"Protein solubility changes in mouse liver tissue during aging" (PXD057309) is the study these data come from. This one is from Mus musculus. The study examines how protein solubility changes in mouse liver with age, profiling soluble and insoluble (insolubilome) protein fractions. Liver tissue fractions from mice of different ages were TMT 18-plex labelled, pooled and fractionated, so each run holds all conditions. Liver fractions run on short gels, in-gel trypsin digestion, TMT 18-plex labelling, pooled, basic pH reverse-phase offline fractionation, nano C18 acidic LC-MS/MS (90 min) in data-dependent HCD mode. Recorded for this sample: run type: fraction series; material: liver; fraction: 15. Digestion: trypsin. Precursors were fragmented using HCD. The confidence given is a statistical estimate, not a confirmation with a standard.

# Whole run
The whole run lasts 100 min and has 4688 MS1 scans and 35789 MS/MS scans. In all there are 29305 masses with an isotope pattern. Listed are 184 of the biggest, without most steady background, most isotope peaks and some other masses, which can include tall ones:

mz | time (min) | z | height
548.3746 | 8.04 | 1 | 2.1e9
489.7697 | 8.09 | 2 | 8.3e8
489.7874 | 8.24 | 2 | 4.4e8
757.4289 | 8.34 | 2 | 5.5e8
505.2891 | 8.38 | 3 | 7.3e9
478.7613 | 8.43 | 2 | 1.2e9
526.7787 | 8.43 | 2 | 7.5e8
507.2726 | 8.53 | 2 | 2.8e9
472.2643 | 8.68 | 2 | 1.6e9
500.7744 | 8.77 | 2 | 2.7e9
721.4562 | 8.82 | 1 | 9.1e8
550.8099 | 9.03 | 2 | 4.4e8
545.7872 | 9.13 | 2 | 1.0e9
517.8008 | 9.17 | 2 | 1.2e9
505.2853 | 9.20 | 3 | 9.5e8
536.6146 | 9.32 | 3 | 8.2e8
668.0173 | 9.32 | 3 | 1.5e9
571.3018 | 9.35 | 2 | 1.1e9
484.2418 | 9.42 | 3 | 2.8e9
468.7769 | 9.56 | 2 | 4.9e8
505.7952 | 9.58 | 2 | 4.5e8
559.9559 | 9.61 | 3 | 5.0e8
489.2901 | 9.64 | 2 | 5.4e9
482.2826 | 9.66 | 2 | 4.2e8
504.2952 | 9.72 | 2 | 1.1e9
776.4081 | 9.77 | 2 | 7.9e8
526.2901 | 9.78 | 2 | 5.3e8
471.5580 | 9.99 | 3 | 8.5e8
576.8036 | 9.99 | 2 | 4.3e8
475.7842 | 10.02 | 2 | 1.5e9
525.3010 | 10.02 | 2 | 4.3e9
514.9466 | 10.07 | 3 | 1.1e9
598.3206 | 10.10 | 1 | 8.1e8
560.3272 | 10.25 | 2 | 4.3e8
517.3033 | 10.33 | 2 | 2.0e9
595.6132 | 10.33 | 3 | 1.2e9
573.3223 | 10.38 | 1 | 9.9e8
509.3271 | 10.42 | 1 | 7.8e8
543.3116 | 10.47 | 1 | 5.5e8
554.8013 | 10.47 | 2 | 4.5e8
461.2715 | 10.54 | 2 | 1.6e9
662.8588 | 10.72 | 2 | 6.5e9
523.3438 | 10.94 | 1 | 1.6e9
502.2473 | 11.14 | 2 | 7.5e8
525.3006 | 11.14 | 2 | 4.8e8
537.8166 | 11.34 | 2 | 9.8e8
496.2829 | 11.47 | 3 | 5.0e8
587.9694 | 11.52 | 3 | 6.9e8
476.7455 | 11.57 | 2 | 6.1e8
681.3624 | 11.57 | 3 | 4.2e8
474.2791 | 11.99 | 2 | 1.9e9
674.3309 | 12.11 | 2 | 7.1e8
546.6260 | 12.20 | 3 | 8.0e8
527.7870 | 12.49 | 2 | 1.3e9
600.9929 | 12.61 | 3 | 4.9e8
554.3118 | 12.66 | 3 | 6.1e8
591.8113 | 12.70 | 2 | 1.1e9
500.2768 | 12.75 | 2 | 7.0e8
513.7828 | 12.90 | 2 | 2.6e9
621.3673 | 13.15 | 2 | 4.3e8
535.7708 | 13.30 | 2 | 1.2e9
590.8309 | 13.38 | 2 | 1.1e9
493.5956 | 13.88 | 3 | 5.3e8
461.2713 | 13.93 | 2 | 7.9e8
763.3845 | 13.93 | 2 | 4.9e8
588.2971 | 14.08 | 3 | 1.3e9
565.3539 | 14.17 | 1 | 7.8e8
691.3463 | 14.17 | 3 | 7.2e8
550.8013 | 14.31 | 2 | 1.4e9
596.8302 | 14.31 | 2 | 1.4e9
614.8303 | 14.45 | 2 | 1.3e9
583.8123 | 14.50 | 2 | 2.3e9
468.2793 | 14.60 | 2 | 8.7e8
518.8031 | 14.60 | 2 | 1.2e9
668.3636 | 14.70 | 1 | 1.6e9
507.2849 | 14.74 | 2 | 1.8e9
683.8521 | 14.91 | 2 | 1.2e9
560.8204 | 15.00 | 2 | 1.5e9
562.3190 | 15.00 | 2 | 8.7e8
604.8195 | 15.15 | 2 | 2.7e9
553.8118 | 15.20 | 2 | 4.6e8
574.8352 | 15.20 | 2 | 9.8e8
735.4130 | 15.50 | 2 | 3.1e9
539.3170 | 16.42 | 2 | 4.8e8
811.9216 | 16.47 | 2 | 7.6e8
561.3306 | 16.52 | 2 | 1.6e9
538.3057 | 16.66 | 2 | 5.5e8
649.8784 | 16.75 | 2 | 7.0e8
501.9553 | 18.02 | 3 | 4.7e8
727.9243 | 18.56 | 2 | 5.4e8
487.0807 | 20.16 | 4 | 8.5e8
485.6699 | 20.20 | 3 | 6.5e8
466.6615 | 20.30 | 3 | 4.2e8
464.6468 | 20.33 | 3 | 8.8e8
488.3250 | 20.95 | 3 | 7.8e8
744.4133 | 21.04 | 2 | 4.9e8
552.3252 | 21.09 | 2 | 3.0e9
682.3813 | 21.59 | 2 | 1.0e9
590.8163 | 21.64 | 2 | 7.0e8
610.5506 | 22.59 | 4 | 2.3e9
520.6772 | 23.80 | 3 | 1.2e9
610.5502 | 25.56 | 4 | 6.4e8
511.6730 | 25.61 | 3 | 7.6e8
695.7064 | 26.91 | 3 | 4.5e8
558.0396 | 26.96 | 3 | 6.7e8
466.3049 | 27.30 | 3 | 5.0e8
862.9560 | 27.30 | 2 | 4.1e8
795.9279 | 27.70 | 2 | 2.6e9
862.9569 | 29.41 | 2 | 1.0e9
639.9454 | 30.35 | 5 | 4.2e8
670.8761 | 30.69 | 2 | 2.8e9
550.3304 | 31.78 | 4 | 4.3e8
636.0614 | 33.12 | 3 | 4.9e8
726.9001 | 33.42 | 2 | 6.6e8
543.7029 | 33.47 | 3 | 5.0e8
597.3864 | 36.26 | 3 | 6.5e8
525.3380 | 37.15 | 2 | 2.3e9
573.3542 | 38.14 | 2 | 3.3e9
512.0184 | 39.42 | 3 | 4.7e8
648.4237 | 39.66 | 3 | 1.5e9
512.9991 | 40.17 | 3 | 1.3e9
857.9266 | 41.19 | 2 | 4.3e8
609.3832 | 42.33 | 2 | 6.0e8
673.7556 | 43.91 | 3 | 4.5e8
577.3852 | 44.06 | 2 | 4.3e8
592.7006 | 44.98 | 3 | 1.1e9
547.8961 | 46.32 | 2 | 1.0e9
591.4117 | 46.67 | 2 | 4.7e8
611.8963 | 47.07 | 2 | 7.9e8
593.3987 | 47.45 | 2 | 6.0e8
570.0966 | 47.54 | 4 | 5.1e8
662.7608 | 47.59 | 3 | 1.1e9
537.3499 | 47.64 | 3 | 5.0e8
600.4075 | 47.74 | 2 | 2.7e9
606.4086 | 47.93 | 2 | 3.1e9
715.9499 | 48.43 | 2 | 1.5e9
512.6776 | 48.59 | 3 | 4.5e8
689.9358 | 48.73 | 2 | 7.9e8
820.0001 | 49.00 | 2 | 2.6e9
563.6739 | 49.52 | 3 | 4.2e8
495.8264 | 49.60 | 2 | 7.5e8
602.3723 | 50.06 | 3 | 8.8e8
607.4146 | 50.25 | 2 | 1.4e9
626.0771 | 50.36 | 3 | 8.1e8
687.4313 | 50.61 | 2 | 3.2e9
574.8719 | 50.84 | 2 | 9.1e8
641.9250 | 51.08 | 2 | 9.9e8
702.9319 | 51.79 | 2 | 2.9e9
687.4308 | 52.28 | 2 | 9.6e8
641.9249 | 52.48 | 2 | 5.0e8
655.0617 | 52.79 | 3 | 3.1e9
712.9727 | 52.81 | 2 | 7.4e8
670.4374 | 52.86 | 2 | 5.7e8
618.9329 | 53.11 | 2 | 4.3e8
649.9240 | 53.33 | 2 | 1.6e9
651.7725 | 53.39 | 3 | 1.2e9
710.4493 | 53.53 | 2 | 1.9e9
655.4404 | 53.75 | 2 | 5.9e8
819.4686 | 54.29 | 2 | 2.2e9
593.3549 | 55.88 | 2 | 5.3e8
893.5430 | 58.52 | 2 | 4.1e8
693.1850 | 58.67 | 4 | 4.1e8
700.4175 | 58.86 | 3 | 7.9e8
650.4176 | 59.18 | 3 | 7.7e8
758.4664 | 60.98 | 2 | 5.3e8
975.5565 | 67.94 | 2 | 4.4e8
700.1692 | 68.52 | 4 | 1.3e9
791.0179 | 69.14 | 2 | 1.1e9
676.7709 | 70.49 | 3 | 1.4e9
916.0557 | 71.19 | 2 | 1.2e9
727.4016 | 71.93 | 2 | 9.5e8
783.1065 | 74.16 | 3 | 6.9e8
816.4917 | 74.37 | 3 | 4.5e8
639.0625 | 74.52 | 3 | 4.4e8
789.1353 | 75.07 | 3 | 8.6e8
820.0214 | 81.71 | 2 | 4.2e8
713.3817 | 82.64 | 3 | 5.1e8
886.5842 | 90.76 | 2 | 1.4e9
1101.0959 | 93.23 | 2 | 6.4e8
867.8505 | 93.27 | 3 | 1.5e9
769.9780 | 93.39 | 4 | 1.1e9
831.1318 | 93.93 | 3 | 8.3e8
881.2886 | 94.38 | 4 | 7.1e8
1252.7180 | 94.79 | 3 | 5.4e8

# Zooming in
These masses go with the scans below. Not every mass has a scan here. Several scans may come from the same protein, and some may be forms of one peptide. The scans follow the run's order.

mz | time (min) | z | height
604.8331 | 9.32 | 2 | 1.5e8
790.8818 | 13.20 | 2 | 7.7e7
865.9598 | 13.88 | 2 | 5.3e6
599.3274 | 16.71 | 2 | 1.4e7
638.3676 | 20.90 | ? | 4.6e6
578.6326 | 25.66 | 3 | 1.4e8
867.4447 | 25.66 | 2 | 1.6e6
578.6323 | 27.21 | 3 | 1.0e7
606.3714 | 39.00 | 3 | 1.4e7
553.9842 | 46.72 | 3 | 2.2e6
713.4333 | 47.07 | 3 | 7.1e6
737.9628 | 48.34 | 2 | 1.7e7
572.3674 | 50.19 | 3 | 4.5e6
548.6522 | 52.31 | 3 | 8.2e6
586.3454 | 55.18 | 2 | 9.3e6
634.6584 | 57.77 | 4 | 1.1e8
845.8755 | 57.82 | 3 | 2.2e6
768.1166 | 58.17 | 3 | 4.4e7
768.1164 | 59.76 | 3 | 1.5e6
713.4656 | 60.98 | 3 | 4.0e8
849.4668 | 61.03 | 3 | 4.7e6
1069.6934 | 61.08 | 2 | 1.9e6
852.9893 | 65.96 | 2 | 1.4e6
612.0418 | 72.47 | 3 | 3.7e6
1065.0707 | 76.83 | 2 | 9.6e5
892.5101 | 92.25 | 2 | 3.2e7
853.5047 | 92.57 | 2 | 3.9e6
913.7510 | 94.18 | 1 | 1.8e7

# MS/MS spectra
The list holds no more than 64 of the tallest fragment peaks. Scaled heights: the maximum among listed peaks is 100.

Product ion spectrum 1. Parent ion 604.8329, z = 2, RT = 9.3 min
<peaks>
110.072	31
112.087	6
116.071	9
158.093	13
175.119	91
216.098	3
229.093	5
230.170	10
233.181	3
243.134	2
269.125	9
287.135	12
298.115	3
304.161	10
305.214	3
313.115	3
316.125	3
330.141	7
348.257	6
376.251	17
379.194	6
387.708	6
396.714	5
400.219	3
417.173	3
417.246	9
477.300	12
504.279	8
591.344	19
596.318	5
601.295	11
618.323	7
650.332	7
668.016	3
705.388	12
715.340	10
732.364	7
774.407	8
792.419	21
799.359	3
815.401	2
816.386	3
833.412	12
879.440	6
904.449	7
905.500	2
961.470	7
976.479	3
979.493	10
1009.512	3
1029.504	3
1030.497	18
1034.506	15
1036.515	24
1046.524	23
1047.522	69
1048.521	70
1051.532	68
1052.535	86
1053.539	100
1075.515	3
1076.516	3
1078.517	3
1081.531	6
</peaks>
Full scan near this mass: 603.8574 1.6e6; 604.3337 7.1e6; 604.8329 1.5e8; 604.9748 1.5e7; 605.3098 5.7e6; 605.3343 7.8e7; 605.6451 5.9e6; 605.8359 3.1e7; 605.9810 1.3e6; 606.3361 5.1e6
Putative IDs:
1. (tmtpro)-ATNNSLER (confidence 0.99)
From: Ubiquitin carboxyl-terminal hydrolase 5 (Usp5, P56399)
Matched peaks: 175.119 (y1), 792.419 (b5), 591.344 (b3), 376.251 (b1), 158.093 (y1-NH3), 833.412 (y7), 287.135 (y2-NH3), 477.300 (b2), 705.388 (b4), 601.295 (y5-NH3), 715.340 (y6-NH3), 304.161 (y2), 417.246 (y3), 774.407 (b5-H2O), 504.279 (y4), 330.141 (internal-TNN), 618.323 (y5), 732.364 (y6), 112.087 (imm(R-NH3)), 348.257 (a1), 596.318 (precursor-NH3²⁺), 305.214 (cleaved tag), 298.115 (internal-NNS-H2O), 816.386 (y7-NH3), 400.219 (y3-NH3), 316.125 (internal-NNS), 417.173 (internal-TNNS), 815.401 (y7-H2O), 905.500 (b6)

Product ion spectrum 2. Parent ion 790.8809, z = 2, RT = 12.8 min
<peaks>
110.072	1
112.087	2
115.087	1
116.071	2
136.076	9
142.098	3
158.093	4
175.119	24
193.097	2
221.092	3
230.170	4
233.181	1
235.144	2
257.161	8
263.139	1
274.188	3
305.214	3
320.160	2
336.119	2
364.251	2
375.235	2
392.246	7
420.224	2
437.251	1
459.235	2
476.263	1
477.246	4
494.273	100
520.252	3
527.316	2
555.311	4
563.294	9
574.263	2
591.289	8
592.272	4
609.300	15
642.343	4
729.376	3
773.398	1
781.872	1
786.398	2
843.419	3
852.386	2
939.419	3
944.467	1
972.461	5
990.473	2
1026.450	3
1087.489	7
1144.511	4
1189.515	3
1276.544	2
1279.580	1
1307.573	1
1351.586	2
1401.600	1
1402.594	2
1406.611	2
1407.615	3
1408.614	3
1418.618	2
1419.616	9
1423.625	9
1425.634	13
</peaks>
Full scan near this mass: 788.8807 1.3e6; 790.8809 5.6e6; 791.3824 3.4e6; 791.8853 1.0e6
Putative IDs:
1. (tmtpro)-SYSSGGEDGYVR (confidence 0.99)
From: Eukaryotic translation initiation factor 3 subunit I (Eif3i, Q9QZD9)
Matched peaks: 494.273 (y4), 175.119 (y1), 609.300 (y5), 136.076 (imm(Y)), 257.161 (y2-NH3), 591.289 (y5-H2O), 1087.489 (b8), 392.246 (b1), 972.461 (b7), 1144.511 (b9), 592.272 (y5-NH3), 477.246 (y4-NH3), 158.093 (y1-NH3), 555.311 (b2), 642.343 (b3), 221.092 (internal-GY), 843.419 (b6), 1189.515 (y11), 729.376 (b4), 1026.450 (y10), 305.214 (cleaved tag), 274.188 (y2), 939.419 (y9), 527.316 (a2), 786.398 (b5), 112.087 (imm(R-NH3)), 235.144 (internal-YV-CO), 364.251 (a1), 852.386 (y8), 420.224 (y3-NH3), 193.097 (internal-GY-CO), 336.119 (internal-DGY), 320.160 (internal-GYV), 944.467 (a7), 437.251 (y3), 1307.573 (b10), 263.139 (internal-YV), 1279.580 (a10), 781.872 (precursor-H2O²⁺), 476.263 (y4-H2O)

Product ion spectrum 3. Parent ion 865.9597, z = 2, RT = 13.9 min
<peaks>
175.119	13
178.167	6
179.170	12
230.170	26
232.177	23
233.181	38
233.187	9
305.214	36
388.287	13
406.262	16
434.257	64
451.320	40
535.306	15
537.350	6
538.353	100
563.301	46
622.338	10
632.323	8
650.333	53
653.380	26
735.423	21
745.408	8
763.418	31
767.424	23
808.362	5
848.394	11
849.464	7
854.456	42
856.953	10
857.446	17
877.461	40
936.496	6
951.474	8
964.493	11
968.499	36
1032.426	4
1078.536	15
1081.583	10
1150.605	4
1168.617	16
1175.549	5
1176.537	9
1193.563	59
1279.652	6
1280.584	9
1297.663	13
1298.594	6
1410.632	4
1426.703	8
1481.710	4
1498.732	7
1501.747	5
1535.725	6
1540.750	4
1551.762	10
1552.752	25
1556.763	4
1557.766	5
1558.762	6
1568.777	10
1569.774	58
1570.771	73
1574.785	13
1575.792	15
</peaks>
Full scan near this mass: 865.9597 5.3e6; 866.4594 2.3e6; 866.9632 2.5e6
Putative IDs:
1. (tmtpro)-EESLNSNDSK(tmtpro) (confidence 0.99)
From: Ribosome quality control complex subunit NEMF (Nemf, Q8CCP0)
Matched peaks: 538.353 (y2), 434.257 (b1), 1193.563 (b8), 650.333 (b3), 563.301 (b2), 854.456 (y5), 451.320 (y1), 877.461 (b5), 305.214 (cleaved tag), 968.499 (y6), 763.418 (b4), 653.380 (y3), 767.424 (y4), 735.423 (a4), 857.446 (precursor-NH3²⁺), 1168.617 (y8), 406.262 (a1), 1078.536 (b7), 535.306 (a2), 1297.663 (y9), 964.493 (b6), 622.338 (a3), 856.953 (precursor-H2O²⁺), 1081.583 (y7), 1176.537 (b8-NH3), 1280.584 (b9), 745.408 (b4-H2O), 951.474 (y6-NH3), 632.323 (b3-H2O), 849.464 (a5), 1279.652 (y9-H2O), 936.496 (a6), 1175.549 (b8-H2O), 1150.605 (y8-H2O)

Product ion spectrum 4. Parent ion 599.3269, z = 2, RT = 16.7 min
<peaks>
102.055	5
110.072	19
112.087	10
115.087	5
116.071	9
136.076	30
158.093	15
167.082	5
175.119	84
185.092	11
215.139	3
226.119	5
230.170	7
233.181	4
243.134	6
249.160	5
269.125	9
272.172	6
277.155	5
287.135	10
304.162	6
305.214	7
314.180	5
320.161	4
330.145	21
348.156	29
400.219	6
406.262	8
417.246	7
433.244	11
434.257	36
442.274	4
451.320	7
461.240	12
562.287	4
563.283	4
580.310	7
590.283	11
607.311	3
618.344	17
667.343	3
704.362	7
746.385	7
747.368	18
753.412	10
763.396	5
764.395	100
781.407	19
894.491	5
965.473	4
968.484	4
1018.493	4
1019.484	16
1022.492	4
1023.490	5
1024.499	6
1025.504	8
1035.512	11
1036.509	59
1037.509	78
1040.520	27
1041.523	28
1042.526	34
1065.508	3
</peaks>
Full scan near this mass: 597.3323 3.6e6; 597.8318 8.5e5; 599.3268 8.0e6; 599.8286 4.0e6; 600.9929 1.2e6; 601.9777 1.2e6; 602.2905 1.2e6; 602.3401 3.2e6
Putative IDs:
1. (tmtpro)-EPSYLER (confidence 0.99)
From: WD repeat-containing protein 18 (Wdr18, Q4VBE8)
Matched peaks: 764.395 (y6), 175.119 (y1), 434.257 (b1), 136.076 (imm(Y)), 348.156 (internal-PSY), 330.145 (internal-PSY-H2O), 781.407 (b4), 747.368 (y6-NH3), 618.344 (b3), 158.093 (y1-NH3), 461.240 (internal-PSYL), 185.092 (internal-PS), 590.283 (internal-PSYLE), 753.412 (a4), 287.135 (y2-NH3), 112.087 (imm(R-NH3)), 406.262 (a1), 305.214 (cleaved tag), 580.310 (y4), 417.246 (y3), 746.385 (y6-H2O), 243.134 (internal-LE), 304.162 (y2), 400.219 (y3-NH3), 167.082 (internal-PS-H2O), 763.396 (b4-H2O), 894.491 (b5), 249.160 (internal-YL-CO), 277.155 (internal-YL), 102.055 (imm(E)), 563.283 (y4-NH3), 215.139 (internal-LE-CO), 667.343 (y5)

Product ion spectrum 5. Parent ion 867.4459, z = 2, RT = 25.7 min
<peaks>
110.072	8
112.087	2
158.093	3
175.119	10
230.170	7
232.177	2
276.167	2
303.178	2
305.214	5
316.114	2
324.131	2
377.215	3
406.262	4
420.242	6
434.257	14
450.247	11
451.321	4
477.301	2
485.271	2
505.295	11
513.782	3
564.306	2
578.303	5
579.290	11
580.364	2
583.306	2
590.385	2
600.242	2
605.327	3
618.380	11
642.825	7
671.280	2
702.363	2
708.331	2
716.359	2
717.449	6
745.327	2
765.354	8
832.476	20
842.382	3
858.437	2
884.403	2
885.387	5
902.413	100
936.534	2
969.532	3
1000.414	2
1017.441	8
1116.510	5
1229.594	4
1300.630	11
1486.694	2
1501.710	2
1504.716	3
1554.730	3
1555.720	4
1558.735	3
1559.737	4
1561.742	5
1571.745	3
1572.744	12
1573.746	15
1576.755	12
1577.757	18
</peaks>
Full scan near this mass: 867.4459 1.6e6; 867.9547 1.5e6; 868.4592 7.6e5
Putative IDs:
1. (tmtpro)-EALVDHGEEFAGR (confidence 0.99)
From: Cytochrome P450 2C37 (Cyp2c37, P56654) (or a close relative)
Matched peaks: 902.413 (y8), 832.476 (b5), 434.257 (b1), 618.380 (b3), 450.247 (y4), 1300.630 (y12), 505.295 (b2), 579.290 (y5), 175.119 (y1), 110.072 (imm(H)), 1017.441 (y9), 765.354 (y7), 642.825 (b9²⁺), 717.449 (b4), 885.387 (y8-NH3), 305.214 (cleaved tag), 578.303 (b8²⁺), 1116.510 (y10), 1229.594 (y11), 406.262 (a1), 158.093 (y1-NH3), 513.782 (b7²⁺), 969.532 (b6), 303.178 (y3), 590.385 (a3), 716.359 (b10²⁺), 884.403 (y8-H2O), 858.437 (precursor-H2O²⁺), 485.271 (b6²⁺), 708.331 (y6), 1000.414 (y9-NH3), 477.301 (a2), 316.114 (internal-GEE), 112.087 (imm(R-NH3)), 324.131 (internal-HGE)

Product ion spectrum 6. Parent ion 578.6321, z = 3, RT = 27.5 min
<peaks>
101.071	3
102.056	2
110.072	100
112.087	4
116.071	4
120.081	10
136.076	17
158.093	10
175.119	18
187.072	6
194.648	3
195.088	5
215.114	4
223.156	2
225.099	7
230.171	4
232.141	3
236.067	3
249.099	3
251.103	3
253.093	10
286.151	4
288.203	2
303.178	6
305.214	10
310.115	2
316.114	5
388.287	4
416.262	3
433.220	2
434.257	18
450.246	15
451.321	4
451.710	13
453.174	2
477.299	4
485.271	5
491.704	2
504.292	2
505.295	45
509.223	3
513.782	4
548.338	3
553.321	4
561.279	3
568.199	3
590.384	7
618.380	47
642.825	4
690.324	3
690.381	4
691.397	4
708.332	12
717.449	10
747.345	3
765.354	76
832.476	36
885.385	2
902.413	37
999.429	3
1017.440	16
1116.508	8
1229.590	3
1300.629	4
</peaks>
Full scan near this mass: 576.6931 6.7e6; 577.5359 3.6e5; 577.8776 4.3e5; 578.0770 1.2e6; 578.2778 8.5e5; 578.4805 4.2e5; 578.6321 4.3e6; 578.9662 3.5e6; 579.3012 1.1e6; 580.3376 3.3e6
Same neutral mass as scan 5, at another charge, but 2 min later. The peaks in common include scan 5's y4, y6, y7, y8, y9, y10, y11 and y12.
Putative IDs:
1. (tmtpro)-EALVDHGEEFAGR (confidence 0.99)
From: Cytochrome P450 2C37 (Cyp2c37, P56654) (or a close relative)
Matched peaks: 110.072 (imm(H)), 765.354 (y7), 618.380 (b3), 505.295 (b2), 902.413 (y8), 832.476 (b5), 175.119 (y1), 434.257 (b1), 1017.440 (y9), 450.246 (y4), 451.710 (y8²⁺), 708.332 (y6), 120.081 (imm(F)), 253.093 (internal-DH), 158.093 (y1-NH3), 305.214 (cleaved tag), 717.449 (b4), 1116.508 (y10), 590.384 (a3), 225.099 (internal-DH-CO), 187.072 (internal-GE), 303.178 (y3), 316.114 (internal-GEE), 195.088 (internal-HG), 485.271 (b6²⁺), 1300.629 (y12), 642.825 (b9²⁺), 112.087 (imm(R-NH3)), 215.114 (y2-NH3), 286.151 (y3-NH3), 513.782 (b7²⁺), 477.299 (a2), 509.223 (y9²⁺), 747.345 (y7-H2O), 561.279 (y5-H2O), 232.141 (y2), 690.324 (y6-H2O), 1229.590 (y11), 999.429 (y9-H2O), 102.056 (imm(E)), 310.115 (internal-DHG), 433.220 (y4-NH3), 453.174 (internal-HGEE), 885.385 (y8-NH3)

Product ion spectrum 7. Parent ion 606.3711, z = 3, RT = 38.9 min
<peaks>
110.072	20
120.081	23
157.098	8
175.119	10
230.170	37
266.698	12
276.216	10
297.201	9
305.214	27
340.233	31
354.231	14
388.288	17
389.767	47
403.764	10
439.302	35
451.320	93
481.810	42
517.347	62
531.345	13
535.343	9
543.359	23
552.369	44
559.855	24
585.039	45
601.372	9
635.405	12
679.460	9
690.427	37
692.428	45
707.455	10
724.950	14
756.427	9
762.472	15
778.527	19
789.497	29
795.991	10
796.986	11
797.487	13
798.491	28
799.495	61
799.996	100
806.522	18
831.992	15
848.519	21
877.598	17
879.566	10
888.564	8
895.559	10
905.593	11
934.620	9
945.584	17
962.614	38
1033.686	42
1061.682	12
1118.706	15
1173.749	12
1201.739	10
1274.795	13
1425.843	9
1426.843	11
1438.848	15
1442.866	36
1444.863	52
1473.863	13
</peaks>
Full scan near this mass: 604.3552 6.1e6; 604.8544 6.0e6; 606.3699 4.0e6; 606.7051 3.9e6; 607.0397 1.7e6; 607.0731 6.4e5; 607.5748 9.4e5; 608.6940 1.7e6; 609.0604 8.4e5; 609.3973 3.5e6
Putative IDs:
1. (tmtpro)-RVFVVGVGM(ox)TK(tmtpro) (confidence 0.99)
From: Sterol carrier protein 2 (Scp2, P32020)
Matched peaks: 451.320 (y1), 585.039 (precursor-CH4SO³⁺), 692.428 (y4-CH4SO), 552.369 (y2), 481.810 (b6²⁺), 1033.686 (a7), 962.614 (b6), 690.427 (b3-NH3), 789.497 (b4-NH3), 305.214 (cleaved tag), 559.855 (b8²⁺), 543.359 (b2-NH3), 120.081 (imm(F)), 848.519 (y6-CH4SO), 778.527 (a4), 806.522 (b4), 877.598 (a5), 945.584 (b6-NH3), 1118.706 (b8), 354.231 (b3²⁺), 531.345 (b7²⁺), 635.405 (y3-CH4SO), 1061.682 (b7), 905.593 (b5), 707.455 (b3), 1201.739 (b9-CH4SO), 403.764 (b4²⁺), 679.460 (a3), 756.427 (y4), 535.343 (y2-NH3), 934.620 (a6), 888.564 (b5-NH3)

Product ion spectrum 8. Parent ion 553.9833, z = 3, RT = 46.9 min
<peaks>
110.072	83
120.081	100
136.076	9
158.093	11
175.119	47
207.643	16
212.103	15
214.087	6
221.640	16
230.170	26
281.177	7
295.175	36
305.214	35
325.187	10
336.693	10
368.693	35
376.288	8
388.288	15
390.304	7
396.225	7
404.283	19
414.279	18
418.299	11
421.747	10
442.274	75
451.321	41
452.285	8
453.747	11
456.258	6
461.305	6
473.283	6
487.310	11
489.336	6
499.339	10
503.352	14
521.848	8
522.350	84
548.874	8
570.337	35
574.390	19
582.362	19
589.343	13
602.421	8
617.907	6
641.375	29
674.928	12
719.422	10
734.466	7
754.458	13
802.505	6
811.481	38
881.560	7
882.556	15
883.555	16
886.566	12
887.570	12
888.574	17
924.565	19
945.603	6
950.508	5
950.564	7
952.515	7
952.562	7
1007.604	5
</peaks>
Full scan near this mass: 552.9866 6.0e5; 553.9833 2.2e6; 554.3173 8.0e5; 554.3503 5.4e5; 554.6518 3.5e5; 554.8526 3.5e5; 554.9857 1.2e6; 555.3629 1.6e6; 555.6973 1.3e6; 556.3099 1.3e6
Putative IDs:
1. (tmtpro)-HFM(ox)LGIAPNLAR (confidence 0.99)
From: D-glucuronyl C5-epimerase (Glce, Q9EPS3)
Matched peaks: 120.081 (imm(F)), 110.072 (imm(H)), 442.274 (b1), 175.119 (y1), 811.481 (y8), 295.175 (b2²⁺), 570.337 (y5), 368.693 (b3²⁺), 305.214 (cleaved tag), 641.375 (y6), 924.565 (y9), 414.279 (a1), 221.640 (b1²⁺), 212.103 (internal-PN), 589.343 (b2), 754.458 (y7), 158.093 (y1-NH3), 453.747 (b5²⁺), 325.187 (internal-PNL), 396.225 (internal-IAPN), 473.283 (y4), 456.258 (y4-NH3), 1007.604 (y10-CH4SO)

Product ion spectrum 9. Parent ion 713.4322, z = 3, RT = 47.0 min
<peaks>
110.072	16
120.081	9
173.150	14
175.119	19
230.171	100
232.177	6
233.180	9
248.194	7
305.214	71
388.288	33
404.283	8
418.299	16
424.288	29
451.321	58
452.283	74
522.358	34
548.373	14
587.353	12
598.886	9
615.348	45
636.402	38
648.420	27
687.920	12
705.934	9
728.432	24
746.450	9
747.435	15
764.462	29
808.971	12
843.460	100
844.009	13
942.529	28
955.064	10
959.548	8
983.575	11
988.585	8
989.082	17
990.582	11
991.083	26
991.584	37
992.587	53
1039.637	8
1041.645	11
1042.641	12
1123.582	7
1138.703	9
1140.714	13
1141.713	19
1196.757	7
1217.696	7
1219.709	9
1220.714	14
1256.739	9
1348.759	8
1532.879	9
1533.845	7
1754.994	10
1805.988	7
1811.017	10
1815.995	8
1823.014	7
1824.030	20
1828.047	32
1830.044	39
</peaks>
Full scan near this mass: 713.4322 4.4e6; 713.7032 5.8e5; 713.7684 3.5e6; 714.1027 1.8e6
Putative IDs:
1. (tmtpro)-FYLDVK(tmtpro)QNAK(tmtpro) (confidence 0.99)
From: Transcriptional activator protein Pur-alpha (Pura, P42669) (or a close relative)
Matched peaks: 843.460 (b4), 452.283 (b1), 305.214 (cleaved tag), 451.321 (y1), 615.348 (b2), 636.402 (y3), 522.358 (y2), 764.462 (y4), 424.288 (a1), 942.529 (b5), 648.420 (y6²⁺), 728.432 (b3), 747.435 (y4-NH3), 844.009 (y9²⁺), 587.353 (a2), 808.971 (b8²⁺), 687.920 (b6²⁺), 746.450 (y4-H2O), 120.081 (imm(F)), 705.934 (y7²⁺), 598.886 (y5²⁺), 1196.757 (y5)

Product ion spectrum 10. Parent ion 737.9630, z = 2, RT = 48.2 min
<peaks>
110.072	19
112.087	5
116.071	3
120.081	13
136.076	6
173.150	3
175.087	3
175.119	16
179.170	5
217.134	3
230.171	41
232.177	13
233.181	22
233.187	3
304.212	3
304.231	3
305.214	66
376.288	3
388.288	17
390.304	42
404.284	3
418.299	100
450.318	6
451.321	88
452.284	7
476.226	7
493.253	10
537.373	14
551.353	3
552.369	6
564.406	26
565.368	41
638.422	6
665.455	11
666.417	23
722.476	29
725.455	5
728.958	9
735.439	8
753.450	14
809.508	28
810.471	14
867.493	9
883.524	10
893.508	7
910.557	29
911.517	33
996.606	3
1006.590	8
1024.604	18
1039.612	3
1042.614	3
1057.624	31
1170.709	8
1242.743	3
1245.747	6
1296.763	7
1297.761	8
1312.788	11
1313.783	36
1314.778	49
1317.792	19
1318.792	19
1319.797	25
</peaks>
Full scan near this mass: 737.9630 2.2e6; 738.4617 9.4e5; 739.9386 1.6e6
Putative IDs:
1. (tmtpro)-LFTSGTIK(tmtpro) (confidence 0.99)
From: 1-acyl-sn-glycerol-3-phosphate acyltransferase beta (Agpat2, Q8K3K7)
Matched peaks: 418.299 (b1), 451.321 (y1), 305.214 (cleaved tag), 390.304 (a1), 565.368 (b2), 911.517 (b6), 1057.624 (y7), 910.557 (y6), 722.476 (y4), 809.508 (y5), 564.406 (y2), 666.417 (b3), 1024.604 (b7), 753.450 (b4), 810.471 (b5), 537.373 (a2), 120.081 (imm(F)), 665.455 (y3), 883.524 (a6), 728.958 (precursor-H2O²⁺), 1006.590 (b7-H2O), 735.439 (b4-H2O), 893.508 (b6-H2O), 638.422 (a3), 725.455 (a4), 996.606 (a7), 1039.612 (y7-H2O)

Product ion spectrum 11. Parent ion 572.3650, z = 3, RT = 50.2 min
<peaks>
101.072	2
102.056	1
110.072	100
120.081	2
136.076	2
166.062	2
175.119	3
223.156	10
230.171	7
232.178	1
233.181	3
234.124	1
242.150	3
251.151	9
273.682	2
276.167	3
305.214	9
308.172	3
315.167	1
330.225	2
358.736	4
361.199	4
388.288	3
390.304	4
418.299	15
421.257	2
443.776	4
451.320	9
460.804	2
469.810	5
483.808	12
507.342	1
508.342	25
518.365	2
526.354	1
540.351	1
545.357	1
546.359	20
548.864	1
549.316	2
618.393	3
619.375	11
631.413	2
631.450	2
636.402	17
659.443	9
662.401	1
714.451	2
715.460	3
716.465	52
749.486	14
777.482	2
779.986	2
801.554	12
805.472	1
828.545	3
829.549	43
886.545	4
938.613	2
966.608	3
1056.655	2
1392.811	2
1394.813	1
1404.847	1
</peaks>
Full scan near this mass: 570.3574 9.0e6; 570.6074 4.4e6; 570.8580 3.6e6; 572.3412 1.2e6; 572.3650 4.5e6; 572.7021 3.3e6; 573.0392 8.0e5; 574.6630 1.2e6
Putative IDs:
1. (tmtpro)-LQLGLHLQGK(tmtpro) (confidence 0.99)
From: WD repeat-containing protein 18 (Wdr18, Q4VBE8)
Matched peaks: 110.072 (imm(H)), 716.465 (b4), 829.549 (b5), 508.342 (y2), 546.359 (b2), 636.402 (y3), 418.299 (b1), 749.486 (y4), 801.554 (a5), 483.808 (b6²⁺), 619.375 (y3-NH3), 223.156 (internal-LH-CO), 451.320 (y1), 659.443 (b3), 305.214 (cleaved tag), 251.151 (internal-LH), 886.545 (y5), 390.304 (a1), 443.776 (y5²⁺), 618.393 (y3-H2O), 242.150 (internal-QL), 966.608 (b6), 308.172 (internal-GLH), 631.450 (a3), 938.613 (a6), 1056.655 (y7), 421.257 (internal-LGLH), 518.365 (a2), 101.072 (imm(Q)), 540.351 (b7²⁺)

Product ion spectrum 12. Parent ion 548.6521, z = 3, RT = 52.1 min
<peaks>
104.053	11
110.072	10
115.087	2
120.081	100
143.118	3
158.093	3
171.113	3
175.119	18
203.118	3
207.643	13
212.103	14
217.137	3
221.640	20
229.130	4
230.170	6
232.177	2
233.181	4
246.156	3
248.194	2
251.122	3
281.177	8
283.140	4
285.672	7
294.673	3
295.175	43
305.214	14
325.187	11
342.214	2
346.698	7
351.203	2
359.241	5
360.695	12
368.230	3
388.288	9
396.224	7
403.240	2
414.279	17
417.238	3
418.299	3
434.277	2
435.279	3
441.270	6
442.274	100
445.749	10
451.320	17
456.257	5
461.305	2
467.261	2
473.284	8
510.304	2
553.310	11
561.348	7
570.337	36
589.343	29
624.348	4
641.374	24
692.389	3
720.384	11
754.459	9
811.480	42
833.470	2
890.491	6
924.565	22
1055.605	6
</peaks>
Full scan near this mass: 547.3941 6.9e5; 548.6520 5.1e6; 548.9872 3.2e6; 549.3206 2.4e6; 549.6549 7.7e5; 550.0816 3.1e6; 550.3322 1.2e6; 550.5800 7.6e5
Against scan 8, the neutral mass is about 15.99 Da lighter. Recurring here: that scan's b2²⁺, y1, y4, y5, y6, y7, y8 and y9. Shifted by that mass, divided by the ion's charge: scan 8's b3²⁺ to 360.695, b5²⁺ to 445.749.
Putative IDs:
1. (tmtpro)-HFMLGIAPNLAR (confidence 0.99)
From: D-glucuronyl C5-epimerase (Glce, Q9EPS3)
Matched peaks: 442.274 (b1), 120.081 (imm(F)), 295.175 (b2²⁺), 811.480 (y8), 570.337 (y5), 589.343 (b2), 641.374 (y6), 924.565 (y9), 221.640 (b1²⁺), 175.119 (y1), 414.279 (a1), 305.214 (cleaved tag), 212.103 (internal-PN), 360.695 (b3²⁺), 325.187 (internal-PNL), 720.384 (b3), 553.310 (y5-NH3), 104.053 (imm(M)), 110.072 (imm(H)), 445.749 (b5²⁺), 754.459 (y7), 473.284 (y4), 561.348 (a2), 396.224 (internal-IAPN), 285.672 (y5²⁺), 890.491 (b5), 1055.605 (y10), 456.257 (y4-NH3), 359.241 (y3), 624.348 (y6-NH3), 229.130 (y2-NH3), 283.140 (internal-APN), 692.389 (a3), 158.093 (y1-NH3), 417.238 (b4²⁺), 143.118 (internal-LG-CO), 246.156 (y2), 171.113 (internal-LG), 342.214 (y3-NH3), 833.470 (b4)

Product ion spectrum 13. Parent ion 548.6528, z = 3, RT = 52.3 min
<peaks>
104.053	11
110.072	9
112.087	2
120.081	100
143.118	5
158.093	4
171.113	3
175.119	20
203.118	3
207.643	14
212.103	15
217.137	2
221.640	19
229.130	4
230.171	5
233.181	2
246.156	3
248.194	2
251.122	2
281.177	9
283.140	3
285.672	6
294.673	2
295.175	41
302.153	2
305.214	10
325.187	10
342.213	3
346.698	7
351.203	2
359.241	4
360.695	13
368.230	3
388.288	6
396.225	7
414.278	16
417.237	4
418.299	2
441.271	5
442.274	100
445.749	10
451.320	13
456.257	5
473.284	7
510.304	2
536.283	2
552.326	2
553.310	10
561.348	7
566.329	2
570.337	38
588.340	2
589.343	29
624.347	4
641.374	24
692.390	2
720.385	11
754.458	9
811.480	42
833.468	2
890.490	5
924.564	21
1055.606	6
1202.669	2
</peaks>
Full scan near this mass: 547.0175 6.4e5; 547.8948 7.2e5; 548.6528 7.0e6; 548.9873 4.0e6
Same precursor as scan 12 and at about the same time. Shared peaks include that scan's y4, y5, y5²⁺, y6, y7, y8, y9 and y10.
Putative IDs:
1. (tmtpro)-HFMLGIAPNLAR (confidence 0.99)
From: D-glucuronyl C5-epimerase (Glce, Q9EPS3)
Matched peaks: 120.081 (imm(F)), 442.274 (b1), 811.480 (y8), 295.175 (b2²⁺), 570.337 (y5), 589.343 (b2), 641.374 (y6), 924.564 (y9), 175.119 (y1), 221.640 (b1²⁺), 414.278 (a1), 212.103 (internal-PN), 360.695 (b3²⁺), 104.053 (imm(M)), 720.385 (b3), 305.214 (cleaved tag), 325.187 (internal-PNL), 553.310 (y5-NH3), 445.749 (b5²⁺), 754.458 (y7), 110.072 (imm(H)), 473.284 (y4), 561.348 (a2), 396.225 (internal-IAPN), 285.672 (y5²⁺), 1055.606 (y10), 890.490 (b5), 456.257 (y4-NH3), 143.118 (internal-LG-CO), 624.347 (y6-NH3), 158.093 (y1-NH3), 229.130 (y2-NH3), 417.237 (b4²⁺), 359.241 (y3), 283.140 (internal-APN), 342.213 (y3-NH3), 171.113 (internal-LG), 246.156 (y2), 692.390 (a3), 833.468 (b4), 112.087 (imm(R-NH3)), 1202.669 (y11), 302.153 (internal-MLG)

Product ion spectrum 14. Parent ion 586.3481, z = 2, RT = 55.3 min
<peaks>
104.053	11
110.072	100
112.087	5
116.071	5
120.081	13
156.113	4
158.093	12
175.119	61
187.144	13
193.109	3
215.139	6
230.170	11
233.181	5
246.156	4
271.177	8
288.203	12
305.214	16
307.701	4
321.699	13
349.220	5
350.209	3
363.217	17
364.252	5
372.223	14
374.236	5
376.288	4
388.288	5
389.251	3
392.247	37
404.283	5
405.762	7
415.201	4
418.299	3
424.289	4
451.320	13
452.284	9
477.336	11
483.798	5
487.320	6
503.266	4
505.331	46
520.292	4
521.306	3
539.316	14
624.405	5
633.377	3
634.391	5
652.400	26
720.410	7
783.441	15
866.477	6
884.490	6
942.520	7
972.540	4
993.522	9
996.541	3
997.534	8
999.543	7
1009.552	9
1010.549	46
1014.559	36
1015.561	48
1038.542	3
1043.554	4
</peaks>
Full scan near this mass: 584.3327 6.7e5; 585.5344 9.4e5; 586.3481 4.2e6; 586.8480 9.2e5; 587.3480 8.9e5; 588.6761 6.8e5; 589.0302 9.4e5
Putative IDs:
1. (tmtpro)-FSLMTLR (confidence 0.95)
2. (tmtpro)-FSIMTLR (confidence 0.05)
From: Cytochrome P450 2C37 (Cyp2c37, P56654) (or a close relative)
Matched peaks (best match): 175.119 (y1), 652.400 (b3), 305.214 (cleaved tag), 783.441 (b4), 539.316 (b2), 372.223 (y3-NH3), 120.081 (imm(F)), 288.203 (y2), 158.093 (y1-NH3), 104.053 (imm(M)), 452.284 (b1), 271.177 (y2-NH3), 720.410 (y6), 884.490 (b5), 866.477 (b5-H2O), 112.087 (imm(R-NH3)), 634.391 (b3-H2O), 624.405 (a3), 503.266 (y4-NH3), 424.289 (a1), 520.292 (y4), 389.251 (y3), 633.377 (y5), 521.306 (b2-H2O)

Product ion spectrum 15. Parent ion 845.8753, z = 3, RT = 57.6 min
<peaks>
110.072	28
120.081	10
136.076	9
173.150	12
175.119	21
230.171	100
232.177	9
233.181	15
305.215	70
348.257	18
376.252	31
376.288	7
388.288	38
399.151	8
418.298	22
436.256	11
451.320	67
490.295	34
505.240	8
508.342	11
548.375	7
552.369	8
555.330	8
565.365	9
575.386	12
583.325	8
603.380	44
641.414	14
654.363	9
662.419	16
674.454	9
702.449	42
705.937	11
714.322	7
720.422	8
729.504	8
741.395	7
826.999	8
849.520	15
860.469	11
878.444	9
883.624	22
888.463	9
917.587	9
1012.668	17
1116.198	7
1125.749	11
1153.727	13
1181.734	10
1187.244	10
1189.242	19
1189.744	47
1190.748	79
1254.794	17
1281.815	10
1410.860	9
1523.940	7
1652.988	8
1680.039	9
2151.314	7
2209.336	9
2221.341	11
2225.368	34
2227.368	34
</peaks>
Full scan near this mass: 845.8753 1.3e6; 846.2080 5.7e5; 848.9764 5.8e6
Putative IDs:
1. (tmtpro)-ANLVFK(tmtpro)EIEK(tmtpro)K(tmtpro) (confidence 0.99)
From: Sterol carrier protein 2 (Scp2, P32020)
Matched peaks: 305.215 (cleaved tag), 451.320 (y1), 603.380 (b3), 702.449 (b4), 490.295 (b2), 376.252 (b1), 883.624 (y2), 348.257 (a1), 1012.668 (y3), 1254.794 (y5), 849.520 (b5), 641.414 (b6²⁺), 575.386 (a3), 705.937 (b7²⁺), 1125.749 (y4), 120.081 (imm(F)), 1281.815 (b6), 917.587 (y7²⁺), 1410.860 (b7), 674.454 (a4), 826.999 (b9²⁺), 1652.988 (b9), 1523.940 (b8)

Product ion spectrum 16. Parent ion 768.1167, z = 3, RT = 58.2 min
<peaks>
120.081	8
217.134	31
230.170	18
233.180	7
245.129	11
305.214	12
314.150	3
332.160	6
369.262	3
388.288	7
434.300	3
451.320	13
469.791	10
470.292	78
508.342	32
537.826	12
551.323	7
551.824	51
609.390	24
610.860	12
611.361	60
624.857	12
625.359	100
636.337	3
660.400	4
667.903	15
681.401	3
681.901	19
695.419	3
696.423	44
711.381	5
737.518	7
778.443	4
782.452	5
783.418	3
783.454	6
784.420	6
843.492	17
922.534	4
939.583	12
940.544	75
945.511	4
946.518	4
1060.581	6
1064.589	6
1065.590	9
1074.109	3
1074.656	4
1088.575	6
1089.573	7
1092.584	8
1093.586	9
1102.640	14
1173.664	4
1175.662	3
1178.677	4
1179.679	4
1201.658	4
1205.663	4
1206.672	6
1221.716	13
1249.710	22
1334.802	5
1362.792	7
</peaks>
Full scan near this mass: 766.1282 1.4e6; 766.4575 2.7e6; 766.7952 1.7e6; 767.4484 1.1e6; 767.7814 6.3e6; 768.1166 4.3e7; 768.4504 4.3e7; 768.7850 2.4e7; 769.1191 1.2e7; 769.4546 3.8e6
Putative IDs:
1. (tmtpro)-K(tmtpro)SDYFIPFSTGK(tmtpro) (confidence 0.99)
From: Cytochrome P450 2C37 (Cyp2c37, P56654)
Matched peaks: 625.359 (b5²⁺), 470.292 (b3²⁺), 940.544 (y6), 551.824 (b4²⁺), 696.423 (y4), 508.342 (y2), 217.134 (internal-PF-CO), 609.390 (y3), 1249.710 (b5), 681.901 (b6²⁺), 843.492 (y5), 1102.640 (b4), 451.320 (y1), 1221.716 (a5), 939.583 (b3), 305.214 (cleaved tag), 245.129 (internal-PF), 120.081 (imm(F)), 1362.792 (b6), 737.518 (b1), 332.160 (internal-PFS), 1334.802 (a6), 369.262 (b1²⁺), 314.150 (internal-PFS-H2O), 783.418 (y11²⁺)

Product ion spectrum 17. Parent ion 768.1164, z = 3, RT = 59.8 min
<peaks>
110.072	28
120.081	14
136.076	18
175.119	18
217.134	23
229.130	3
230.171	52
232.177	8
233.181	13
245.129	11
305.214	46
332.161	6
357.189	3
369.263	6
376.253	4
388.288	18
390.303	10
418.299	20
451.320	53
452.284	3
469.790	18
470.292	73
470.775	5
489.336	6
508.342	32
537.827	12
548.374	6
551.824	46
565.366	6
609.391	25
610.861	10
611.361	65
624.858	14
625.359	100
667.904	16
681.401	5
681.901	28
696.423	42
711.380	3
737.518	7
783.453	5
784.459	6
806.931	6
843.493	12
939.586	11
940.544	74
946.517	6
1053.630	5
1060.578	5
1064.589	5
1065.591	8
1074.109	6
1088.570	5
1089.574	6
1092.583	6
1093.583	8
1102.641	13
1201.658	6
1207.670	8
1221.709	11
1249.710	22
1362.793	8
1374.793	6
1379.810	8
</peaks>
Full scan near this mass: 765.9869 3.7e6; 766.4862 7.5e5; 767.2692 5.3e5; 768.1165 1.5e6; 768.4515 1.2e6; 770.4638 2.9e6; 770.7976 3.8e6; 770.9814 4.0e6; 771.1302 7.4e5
Same precursor as scan 16, but 2 min later. The peaks in common include that scan's b6, b6²⁺, y1, y2, y3, y4, y5 and y6.
Putative IDs:
1. (tmtpro)-K(tmtpro)SDYFIPFSTGK(tmtpro) (confidence 0.99)
From: Cytochrome P450 2C37 (Cyp2c37, P56654)
Matched peaks: 625.359 (b5²⁺), 940.544 (y6), 470.292 (b3²⁺), 451.320 (y1), 305.214 (cleaved tag), 551.824 (b4²⁺), 696.423 (y4), 508.342 (y2), 681.901 (b6²⁺), 609.391 (y3), 217.134 (internal-PF-CO), 1249.710 (b5), 136.076 (imm(Y)), 120.081 (imm(F)), 1102.641 (b4), 843.493 (y5), 1221.709 (a5), 245.129 (internal-PF), 939.586 (b3), 1362.793 (b6), 737.518 (b1), 332.161 (internal-PFS), 369.263 (b1²⁺), 1053.630 (y7), 470.775 (y6²⁺)

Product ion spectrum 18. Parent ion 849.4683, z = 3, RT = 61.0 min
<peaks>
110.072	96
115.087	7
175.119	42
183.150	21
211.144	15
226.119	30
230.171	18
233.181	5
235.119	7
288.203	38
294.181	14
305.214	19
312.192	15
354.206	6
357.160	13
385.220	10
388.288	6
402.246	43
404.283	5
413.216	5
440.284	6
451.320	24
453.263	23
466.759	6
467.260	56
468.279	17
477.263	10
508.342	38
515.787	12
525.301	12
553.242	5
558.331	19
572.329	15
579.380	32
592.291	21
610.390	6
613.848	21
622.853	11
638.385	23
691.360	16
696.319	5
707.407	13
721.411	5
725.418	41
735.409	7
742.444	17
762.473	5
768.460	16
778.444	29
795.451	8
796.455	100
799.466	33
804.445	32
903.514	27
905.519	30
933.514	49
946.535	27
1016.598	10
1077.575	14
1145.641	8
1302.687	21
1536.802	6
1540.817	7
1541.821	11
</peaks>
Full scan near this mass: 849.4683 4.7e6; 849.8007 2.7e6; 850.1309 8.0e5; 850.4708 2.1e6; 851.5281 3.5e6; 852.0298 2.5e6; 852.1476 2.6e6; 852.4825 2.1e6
Putative IDs:
1. (tmtpro)-YGLSAHPITPQMFGYAGK(tmtpro) (confidence 0.99)
From: Sterol carrier protein 2 (Scp2, P32020)
Matched peaks: 796.455 (b5), 110.072 (imm(H)), 467.260 (b6²⁺), 933.514 (b6), 725.418 (b4), 508.342 (y2), 799.466 (y5), 579.380 (y3), 226.119 (internal-PQ), 905.519 (a6), 778.444 (b5-H2O), 946.535 (y6), 451.320 (y1), 638.385 (b3), 183.150 (internal-PI-CO), 613.848 (b9-H2O²⁺), 1302.687 (y9), 305.214 (cleaved tag), 468.279 (b1), 742.444 (y4), 768.460 (a5), 572.329 (b8²⁺), 211.144 (internal-PI), 312.192 (internal-PIT), 1077.575 (y7), 294.181 (internal-PIT-H2O), 707.407 (b4-H2O), 357.160 (internal-PQM), 525.301 (b2), 515.787 (b7²⁺), 622.853 (b9²⁺), 235.119 (internal-HP), 735.409 (b11²⁺), 610.390 (a3), 440.284 (a1)

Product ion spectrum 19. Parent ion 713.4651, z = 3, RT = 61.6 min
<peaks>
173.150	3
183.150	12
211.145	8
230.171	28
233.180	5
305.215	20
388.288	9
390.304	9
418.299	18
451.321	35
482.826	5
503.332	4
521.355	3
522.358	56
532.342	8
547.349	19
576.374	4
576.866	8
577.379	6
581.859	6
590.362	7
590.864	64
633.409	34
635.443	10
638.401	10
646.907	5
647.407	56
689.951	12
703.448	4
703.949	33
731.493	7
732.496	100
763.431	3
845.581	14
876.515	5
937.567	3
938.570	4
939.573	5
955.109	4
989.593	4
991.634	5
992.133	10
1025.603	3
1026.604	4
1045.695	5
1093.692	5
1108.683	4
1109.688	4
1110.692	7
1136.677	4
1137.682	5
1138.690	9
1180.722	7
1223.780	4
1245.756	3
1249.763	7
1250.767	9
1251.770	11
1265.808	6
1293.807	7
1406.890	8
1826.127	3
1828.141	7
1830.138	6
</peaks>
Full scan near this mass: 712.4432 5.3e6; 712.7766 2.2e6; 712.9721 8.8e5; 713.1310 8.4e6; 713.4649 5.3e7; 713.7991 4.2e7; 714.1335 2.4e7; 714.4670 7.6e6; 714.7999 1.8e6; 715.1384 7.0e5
Putative IDs:
1. (tmtpro)-INK(tmtpro)ESLLPIAK(tmtpro) (confidence 0.99)
From: UTP--glucose-1-phosphate uridylyltransferase (Ugp2, Q91ZJ5)
Matched peaks: 732.496 (y4), 590.864 (b5²⁺), 647.407 (b6²⁺), 522.358 (y2), 451.321 (y1), 703.949 (b7²⁺), 305.215 (cleaved tag), 547.349 (b4²⁺), 418.299 (b1), 845.581 (y5), 183.150 (internal-LP-CO), 635.443 (y3), 638.401 (b6-H2O²⁺), 390.304 (a1), 532.342 (b2), 1406.890 (b7), 211.145 (internal-LP), 1180.722 (b5), 1293.807 (b6), 581.859 (b5-H2O²⁺), 1265.808 (a6), 1093.692 (b4), 1045.695 (y7), 482.826 (b3²⁺), 763.431 (internal-NK(tmtpro)ES)

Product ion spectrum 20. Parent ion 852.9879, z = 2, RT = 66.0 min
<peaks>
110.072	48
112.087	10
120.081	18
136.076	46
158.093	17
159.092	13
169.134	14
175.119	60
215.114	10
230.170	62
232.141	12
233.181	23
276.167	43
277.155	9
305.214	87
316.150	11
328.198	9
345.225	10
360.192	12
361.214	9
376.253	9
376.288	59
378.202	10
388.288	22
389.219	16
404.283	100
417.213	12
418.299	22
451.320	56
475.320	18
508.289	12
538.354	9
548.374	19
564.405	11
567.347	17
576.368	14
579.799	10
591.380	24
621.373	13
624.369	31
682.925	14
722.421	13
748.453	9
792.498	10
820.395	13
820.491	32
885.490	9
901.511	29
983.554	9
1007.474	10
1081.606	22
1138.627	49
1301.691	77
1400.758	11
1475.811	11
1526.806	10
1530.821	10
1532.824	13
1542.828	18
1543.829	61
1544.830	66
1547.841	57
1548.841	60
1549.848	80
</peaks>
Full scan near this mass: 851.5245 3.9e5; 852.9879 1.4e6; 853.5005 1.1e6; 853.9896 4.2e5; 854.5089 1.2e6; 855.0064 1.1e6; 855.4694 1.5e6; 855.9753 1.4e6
Putative IDs:
1. (tmtpro)-VYGPVYTLYLGR (confidence 0.99)
From: Cytochrome P450 2C37 (Cyp2c37, P56654) (or a close relative)
Matched peaks: 404.283 (b1), 305.214 (cleaved tag), 1301.691 (y11), 175.119 (y1), 376.288 (a1), 1138.627 (y10), 136.076 (imm(Y)), 820.491 (b5), 624.369 (b3), 1081.606 (y9), 567.347 (b2), 158.093 (y1-NH3), 722.421 (y6), 621.373 (y5), 508.289 (y4), 417.213 (internal-YGPV), 360.192 (internal-PVY), 232.141 (y2), 792.498 (a5), 378.202 (internal-YTL), 112.087 (imm(R-NH3)), 345.225 (y3), 215.114 (y2-NH3), 983.554 (b6), 885.490 (y7), 328.198 (y3-NH3)

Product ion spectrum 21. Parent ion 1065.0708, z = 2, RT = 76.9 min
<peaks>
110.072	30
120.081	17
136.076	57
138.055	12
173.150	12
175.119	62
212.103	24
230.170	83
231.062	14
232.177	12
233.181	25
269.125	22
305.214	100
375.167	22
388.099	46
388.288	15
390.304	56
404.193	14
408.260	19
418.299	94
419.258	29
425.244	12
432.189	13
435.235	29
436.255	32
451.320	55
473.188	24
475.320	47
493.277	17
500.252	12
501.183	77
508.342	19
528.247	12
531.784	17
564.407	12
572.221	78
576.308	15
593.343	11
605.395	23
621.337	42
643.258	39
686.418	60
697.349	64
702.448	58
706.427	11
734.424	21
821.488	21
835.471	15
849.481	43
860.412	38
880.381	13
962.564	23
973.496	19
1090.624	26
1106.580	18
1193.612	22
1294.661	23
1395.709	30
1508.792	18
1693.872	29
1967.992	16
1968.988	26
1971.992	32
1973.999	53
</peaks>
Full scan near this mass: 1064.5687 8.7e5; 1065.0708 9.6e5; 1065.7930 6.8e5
Putative IDs:
1. (tmtpro)-MGQLTTSGAMLANVFQR (confidence 0.99)
From: RAB11-binding protein RELCH (Relch, Q148V7)
Matched peaks: 305.214 (cleaved tag), 175.119 (y1), 621.337 (b3), 436.255 (b1), 1693.872 (y16), 1294.661 (y12), 1193.612 (y11), 734.424 (b4), 408.260 (a1), 1508.792 (y14), 1106.580 (y10), 120.081 (imm(F)), 493.277 (b2), 835.471 (b5), 593.343 (a3), 706.427 (a4)

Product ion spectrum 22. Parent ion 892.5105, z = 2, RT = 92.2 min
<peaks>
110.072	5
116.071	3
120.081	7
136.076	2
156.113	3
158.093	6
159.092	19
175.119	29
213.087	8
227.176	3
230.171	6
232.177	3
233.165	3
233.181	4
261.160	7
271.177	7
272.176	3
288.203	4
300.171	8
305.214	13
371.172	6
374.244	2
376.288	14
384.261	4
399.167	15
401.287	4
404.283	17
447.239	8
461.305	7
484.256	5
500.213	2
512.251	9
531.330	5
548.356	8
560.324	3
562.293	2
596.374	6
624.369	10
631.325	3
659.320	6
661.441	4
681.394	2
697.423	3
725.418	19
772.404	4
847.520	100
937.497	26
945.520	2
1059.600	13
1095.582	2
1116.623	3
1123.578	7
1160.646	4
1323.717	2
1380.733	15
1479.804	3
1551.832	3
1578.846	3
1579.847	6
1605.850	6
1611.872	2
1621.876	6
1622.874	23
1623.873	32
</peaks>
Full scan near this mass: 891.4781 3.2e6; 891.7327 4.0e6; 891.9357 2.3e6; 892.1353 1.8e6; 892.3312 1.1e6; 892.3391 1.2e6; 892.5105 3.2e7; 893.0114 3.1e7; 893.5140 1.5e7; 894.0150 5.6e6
Putative IDs:
1. (tmtpro)-VGYTPDWIFLLR (confidence 0.99)
From: Clathrin heavy chain 1 (Cltc, Q68FD5)
Matched peaks: 847.520 (y6), 175.119 (y1), 937.497 (b6), 725.418 (b4), 159.092 (imm(W)), 404.283 (b1), 1380.733 (y11), 399.167 (internal-PDW), 376.288 (a1), 1059.600 (y8), 305.214 (cleaved tag), 624.369 (b3), 512.251 (internal-PDWI), 447.239 (internal-WIF), 548.356 (y4), 213.087 (internal-PD), 300.171 (internal-WI), 461.305 (b2), 271.177 (y2-NH3), 261.160 (internal-IF), 1123.578 (b7), 120.081 (imm(F)), 158.093 (y1-NH3), 596.374 (a3), 659.320 (internal-PDWIF), 531.330 (y4-NH3), 661.441 (y5), 772.404 (internal-PDWIFL), 401.287 (y3), 384.261 (y3-NH3), 1160.646 (y9), 288.203 (y2), 233.165 (internal-IF-CO), 272.176 (internal-WI-CO), 560.324 (internal-WIFL), 697.423 (a4), 227.176 (internal-LL), 1323.717 (y10), 500.213 (internal-TPDW), 1095.582 (a7), 374.244 (internal-IFL), 945.520 (y7-NH3), 136.076 (imm(Y))

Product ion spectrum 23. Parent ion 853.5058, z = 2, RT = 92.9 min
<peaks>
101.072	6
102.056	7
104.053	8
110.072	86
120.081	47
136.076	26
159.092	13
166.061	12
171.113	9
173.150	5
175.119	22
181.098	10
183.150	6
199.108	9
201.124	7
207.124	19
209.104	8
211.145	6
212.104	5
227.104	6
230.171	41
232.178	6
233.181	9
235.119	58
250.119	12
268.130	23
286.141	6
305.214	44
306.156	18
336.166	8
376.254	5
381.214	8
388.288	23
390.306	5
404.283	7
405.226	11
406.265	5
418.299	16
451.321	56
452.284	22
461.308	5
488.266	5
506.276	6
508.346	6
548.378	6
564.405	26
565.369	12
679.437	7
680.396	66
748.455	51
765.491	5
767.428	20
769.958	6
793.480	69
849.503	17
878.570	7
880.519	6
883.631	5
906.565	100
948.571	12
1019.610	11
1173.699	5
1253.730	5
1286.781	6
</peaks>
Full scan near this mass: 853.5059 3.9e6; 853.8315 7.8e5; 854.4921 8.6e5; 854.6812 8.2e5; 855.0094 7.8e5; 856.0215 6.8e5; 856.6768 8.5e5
Putative IDs:
1. (tmtpro)-DFIISFDLK(tmtpro) (confidence 0.85)
From: D-glucuronyl C5-epimerase (Glce, Q9EPS3)
Matched peaks: 793.480 (b4), 680.396 (b3), 451.321 (y1), 120.081 (imm(F)), 305.214 (cleaved tag), 564.405 (y2), 679.437 (y3), 1286.781 (y8), 880.519 (b5), 765.491 (a4)

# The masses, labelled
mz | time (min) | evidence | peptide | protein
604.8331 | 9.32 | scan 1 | (tmtpro)-ATNNSLER | Usp5
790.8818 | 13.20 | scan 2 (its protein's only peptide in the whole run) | (tmtpro)-SYSSGGEDGYVR | Eif3i (rests on one peptide)
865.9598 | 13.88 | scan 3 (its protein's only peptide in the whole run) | (tmtpro)-EESLNSNDSK(tmtpro) | Nemf (rests on one peptide)
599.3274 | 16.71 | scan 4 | (tmtpro)-EPSYLER | Wdr18
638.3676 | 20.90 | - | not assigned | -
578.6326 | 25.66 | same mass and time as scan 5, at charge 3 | (tmtpro)-EALVDHGEEFAGR | Cyp2c37 (or a close relative)
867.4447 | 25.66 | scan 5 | (tmtpro)-EALVDHGEEFAGR | Cyp2c37 (or a close relative)
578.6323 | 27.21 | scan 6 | (tmtpro)-EALVDHGEEFAGR | Cyp2c37 (or a close relative)
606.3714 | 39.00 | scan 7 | (tmtpro)-RVFVVGVGM(ox)TK(tmtpro) | Scp2
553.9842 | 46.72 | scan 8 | (tmtpro)-HFM(ox)LGIAPNLAR | Glce
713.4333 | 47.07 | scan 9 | (tmtpro)-FYLDVK(tmtpro)QNAK(tmtpro) | Pura (or a close relative)
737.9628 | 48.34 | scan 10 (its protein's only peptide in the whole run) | (tmtpro)-LFTSGTIK(tmtpro) | Agpat2 (rests on one peptide)
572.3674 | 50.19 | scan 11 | (tmtpro)-LQLGLHLQGK(tmtpro) | Wdr18
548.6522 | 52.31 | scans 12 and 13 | (tmtpro)-HFMLGIAPNLAR | Glce
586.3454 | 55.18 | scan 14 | (tmtpro)-FSLMTLR | Cyp2c37 (or a close relative)
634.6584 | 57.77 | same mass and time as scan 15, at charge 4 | (tmtpro)-ANLVFK(tmtpro)EIEK(tmtpro)K(tmtpro) | Scp2
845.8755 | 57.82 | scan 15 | (tmtpro)-ANLVFK(tmtpro)EIEK(tmtpro)K(tmtpro) | Scp2
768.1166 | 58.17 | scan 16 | (tmtpro)-K(tmtpro)SDYFIPFSTGK(tmtpro) | Cyp2c37
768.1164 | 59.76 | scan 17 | (tmtpro)-K(tmtpro)SDYFIPFSTGK(tmtpro) | Cyp2c37
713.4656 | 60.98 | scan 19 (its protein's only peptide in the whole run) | (tmtpro)-INK(tmtpro)ESLLPIAK(tmtpro) | Ugp2 (rests on one peptide)
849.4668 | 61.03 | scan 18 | (tmtpro)-YGLSAHPITPQMFGYAGK(tmtpro) | Scp2
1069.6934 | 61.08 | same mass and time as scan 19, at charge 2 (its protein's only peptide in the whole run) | (tmtpro)-INK(tmtpro)ESLLPIAK(tmtpro) | Ugp2 (rests on one peptide)
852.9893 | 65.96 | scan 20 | (tmtpro)-VYGPVYTLYLGR | Cyp2c37 (or a close relative)
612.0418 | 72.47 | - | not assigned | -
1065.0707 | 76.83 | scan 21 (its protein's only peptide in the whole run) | (tmtpro)-MGQLTTSGAMLANVFQR | Relch (rests on one peptide)
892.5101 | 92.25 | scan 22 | (tmtpro)-VGYTPDWIFLLR | Cltc
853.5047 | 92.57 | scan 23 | (tmtpro)-DFIISFDLK(tmtpro) | Glce
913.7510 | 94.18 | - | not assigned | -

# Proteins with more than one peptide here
- Scans 4 and 11: 2 peptides of WD repeat-containing protein 18 (Wdr18, Q4VBE8). These scans cover residues 359-375 of its 431 residues.
- Scans 5, 6, 14, 16, 17 and 20: 4 peptides of Cytochrome P450 2C37 (Cyp2c37, P56654). These scans cover residues 60-71, 85-97, 126-132 and 421-432 of its 490 residues. 3 of the peptides could also come from a close relative.
- Scans 7, 15 and 18: 3 peptides of Sterol carrier protein 2 (Scp2, P32020). These scans cover residues 13-23, 151-168 and 433-443 of its 547 residues.
- Scans 8, 12, 13 and 23: 2 peptides of D-glucuronyl C5-epimerase (Glce, Q9EPS3). These scans cover residues 292-300 and 565-576 of its 618 residues.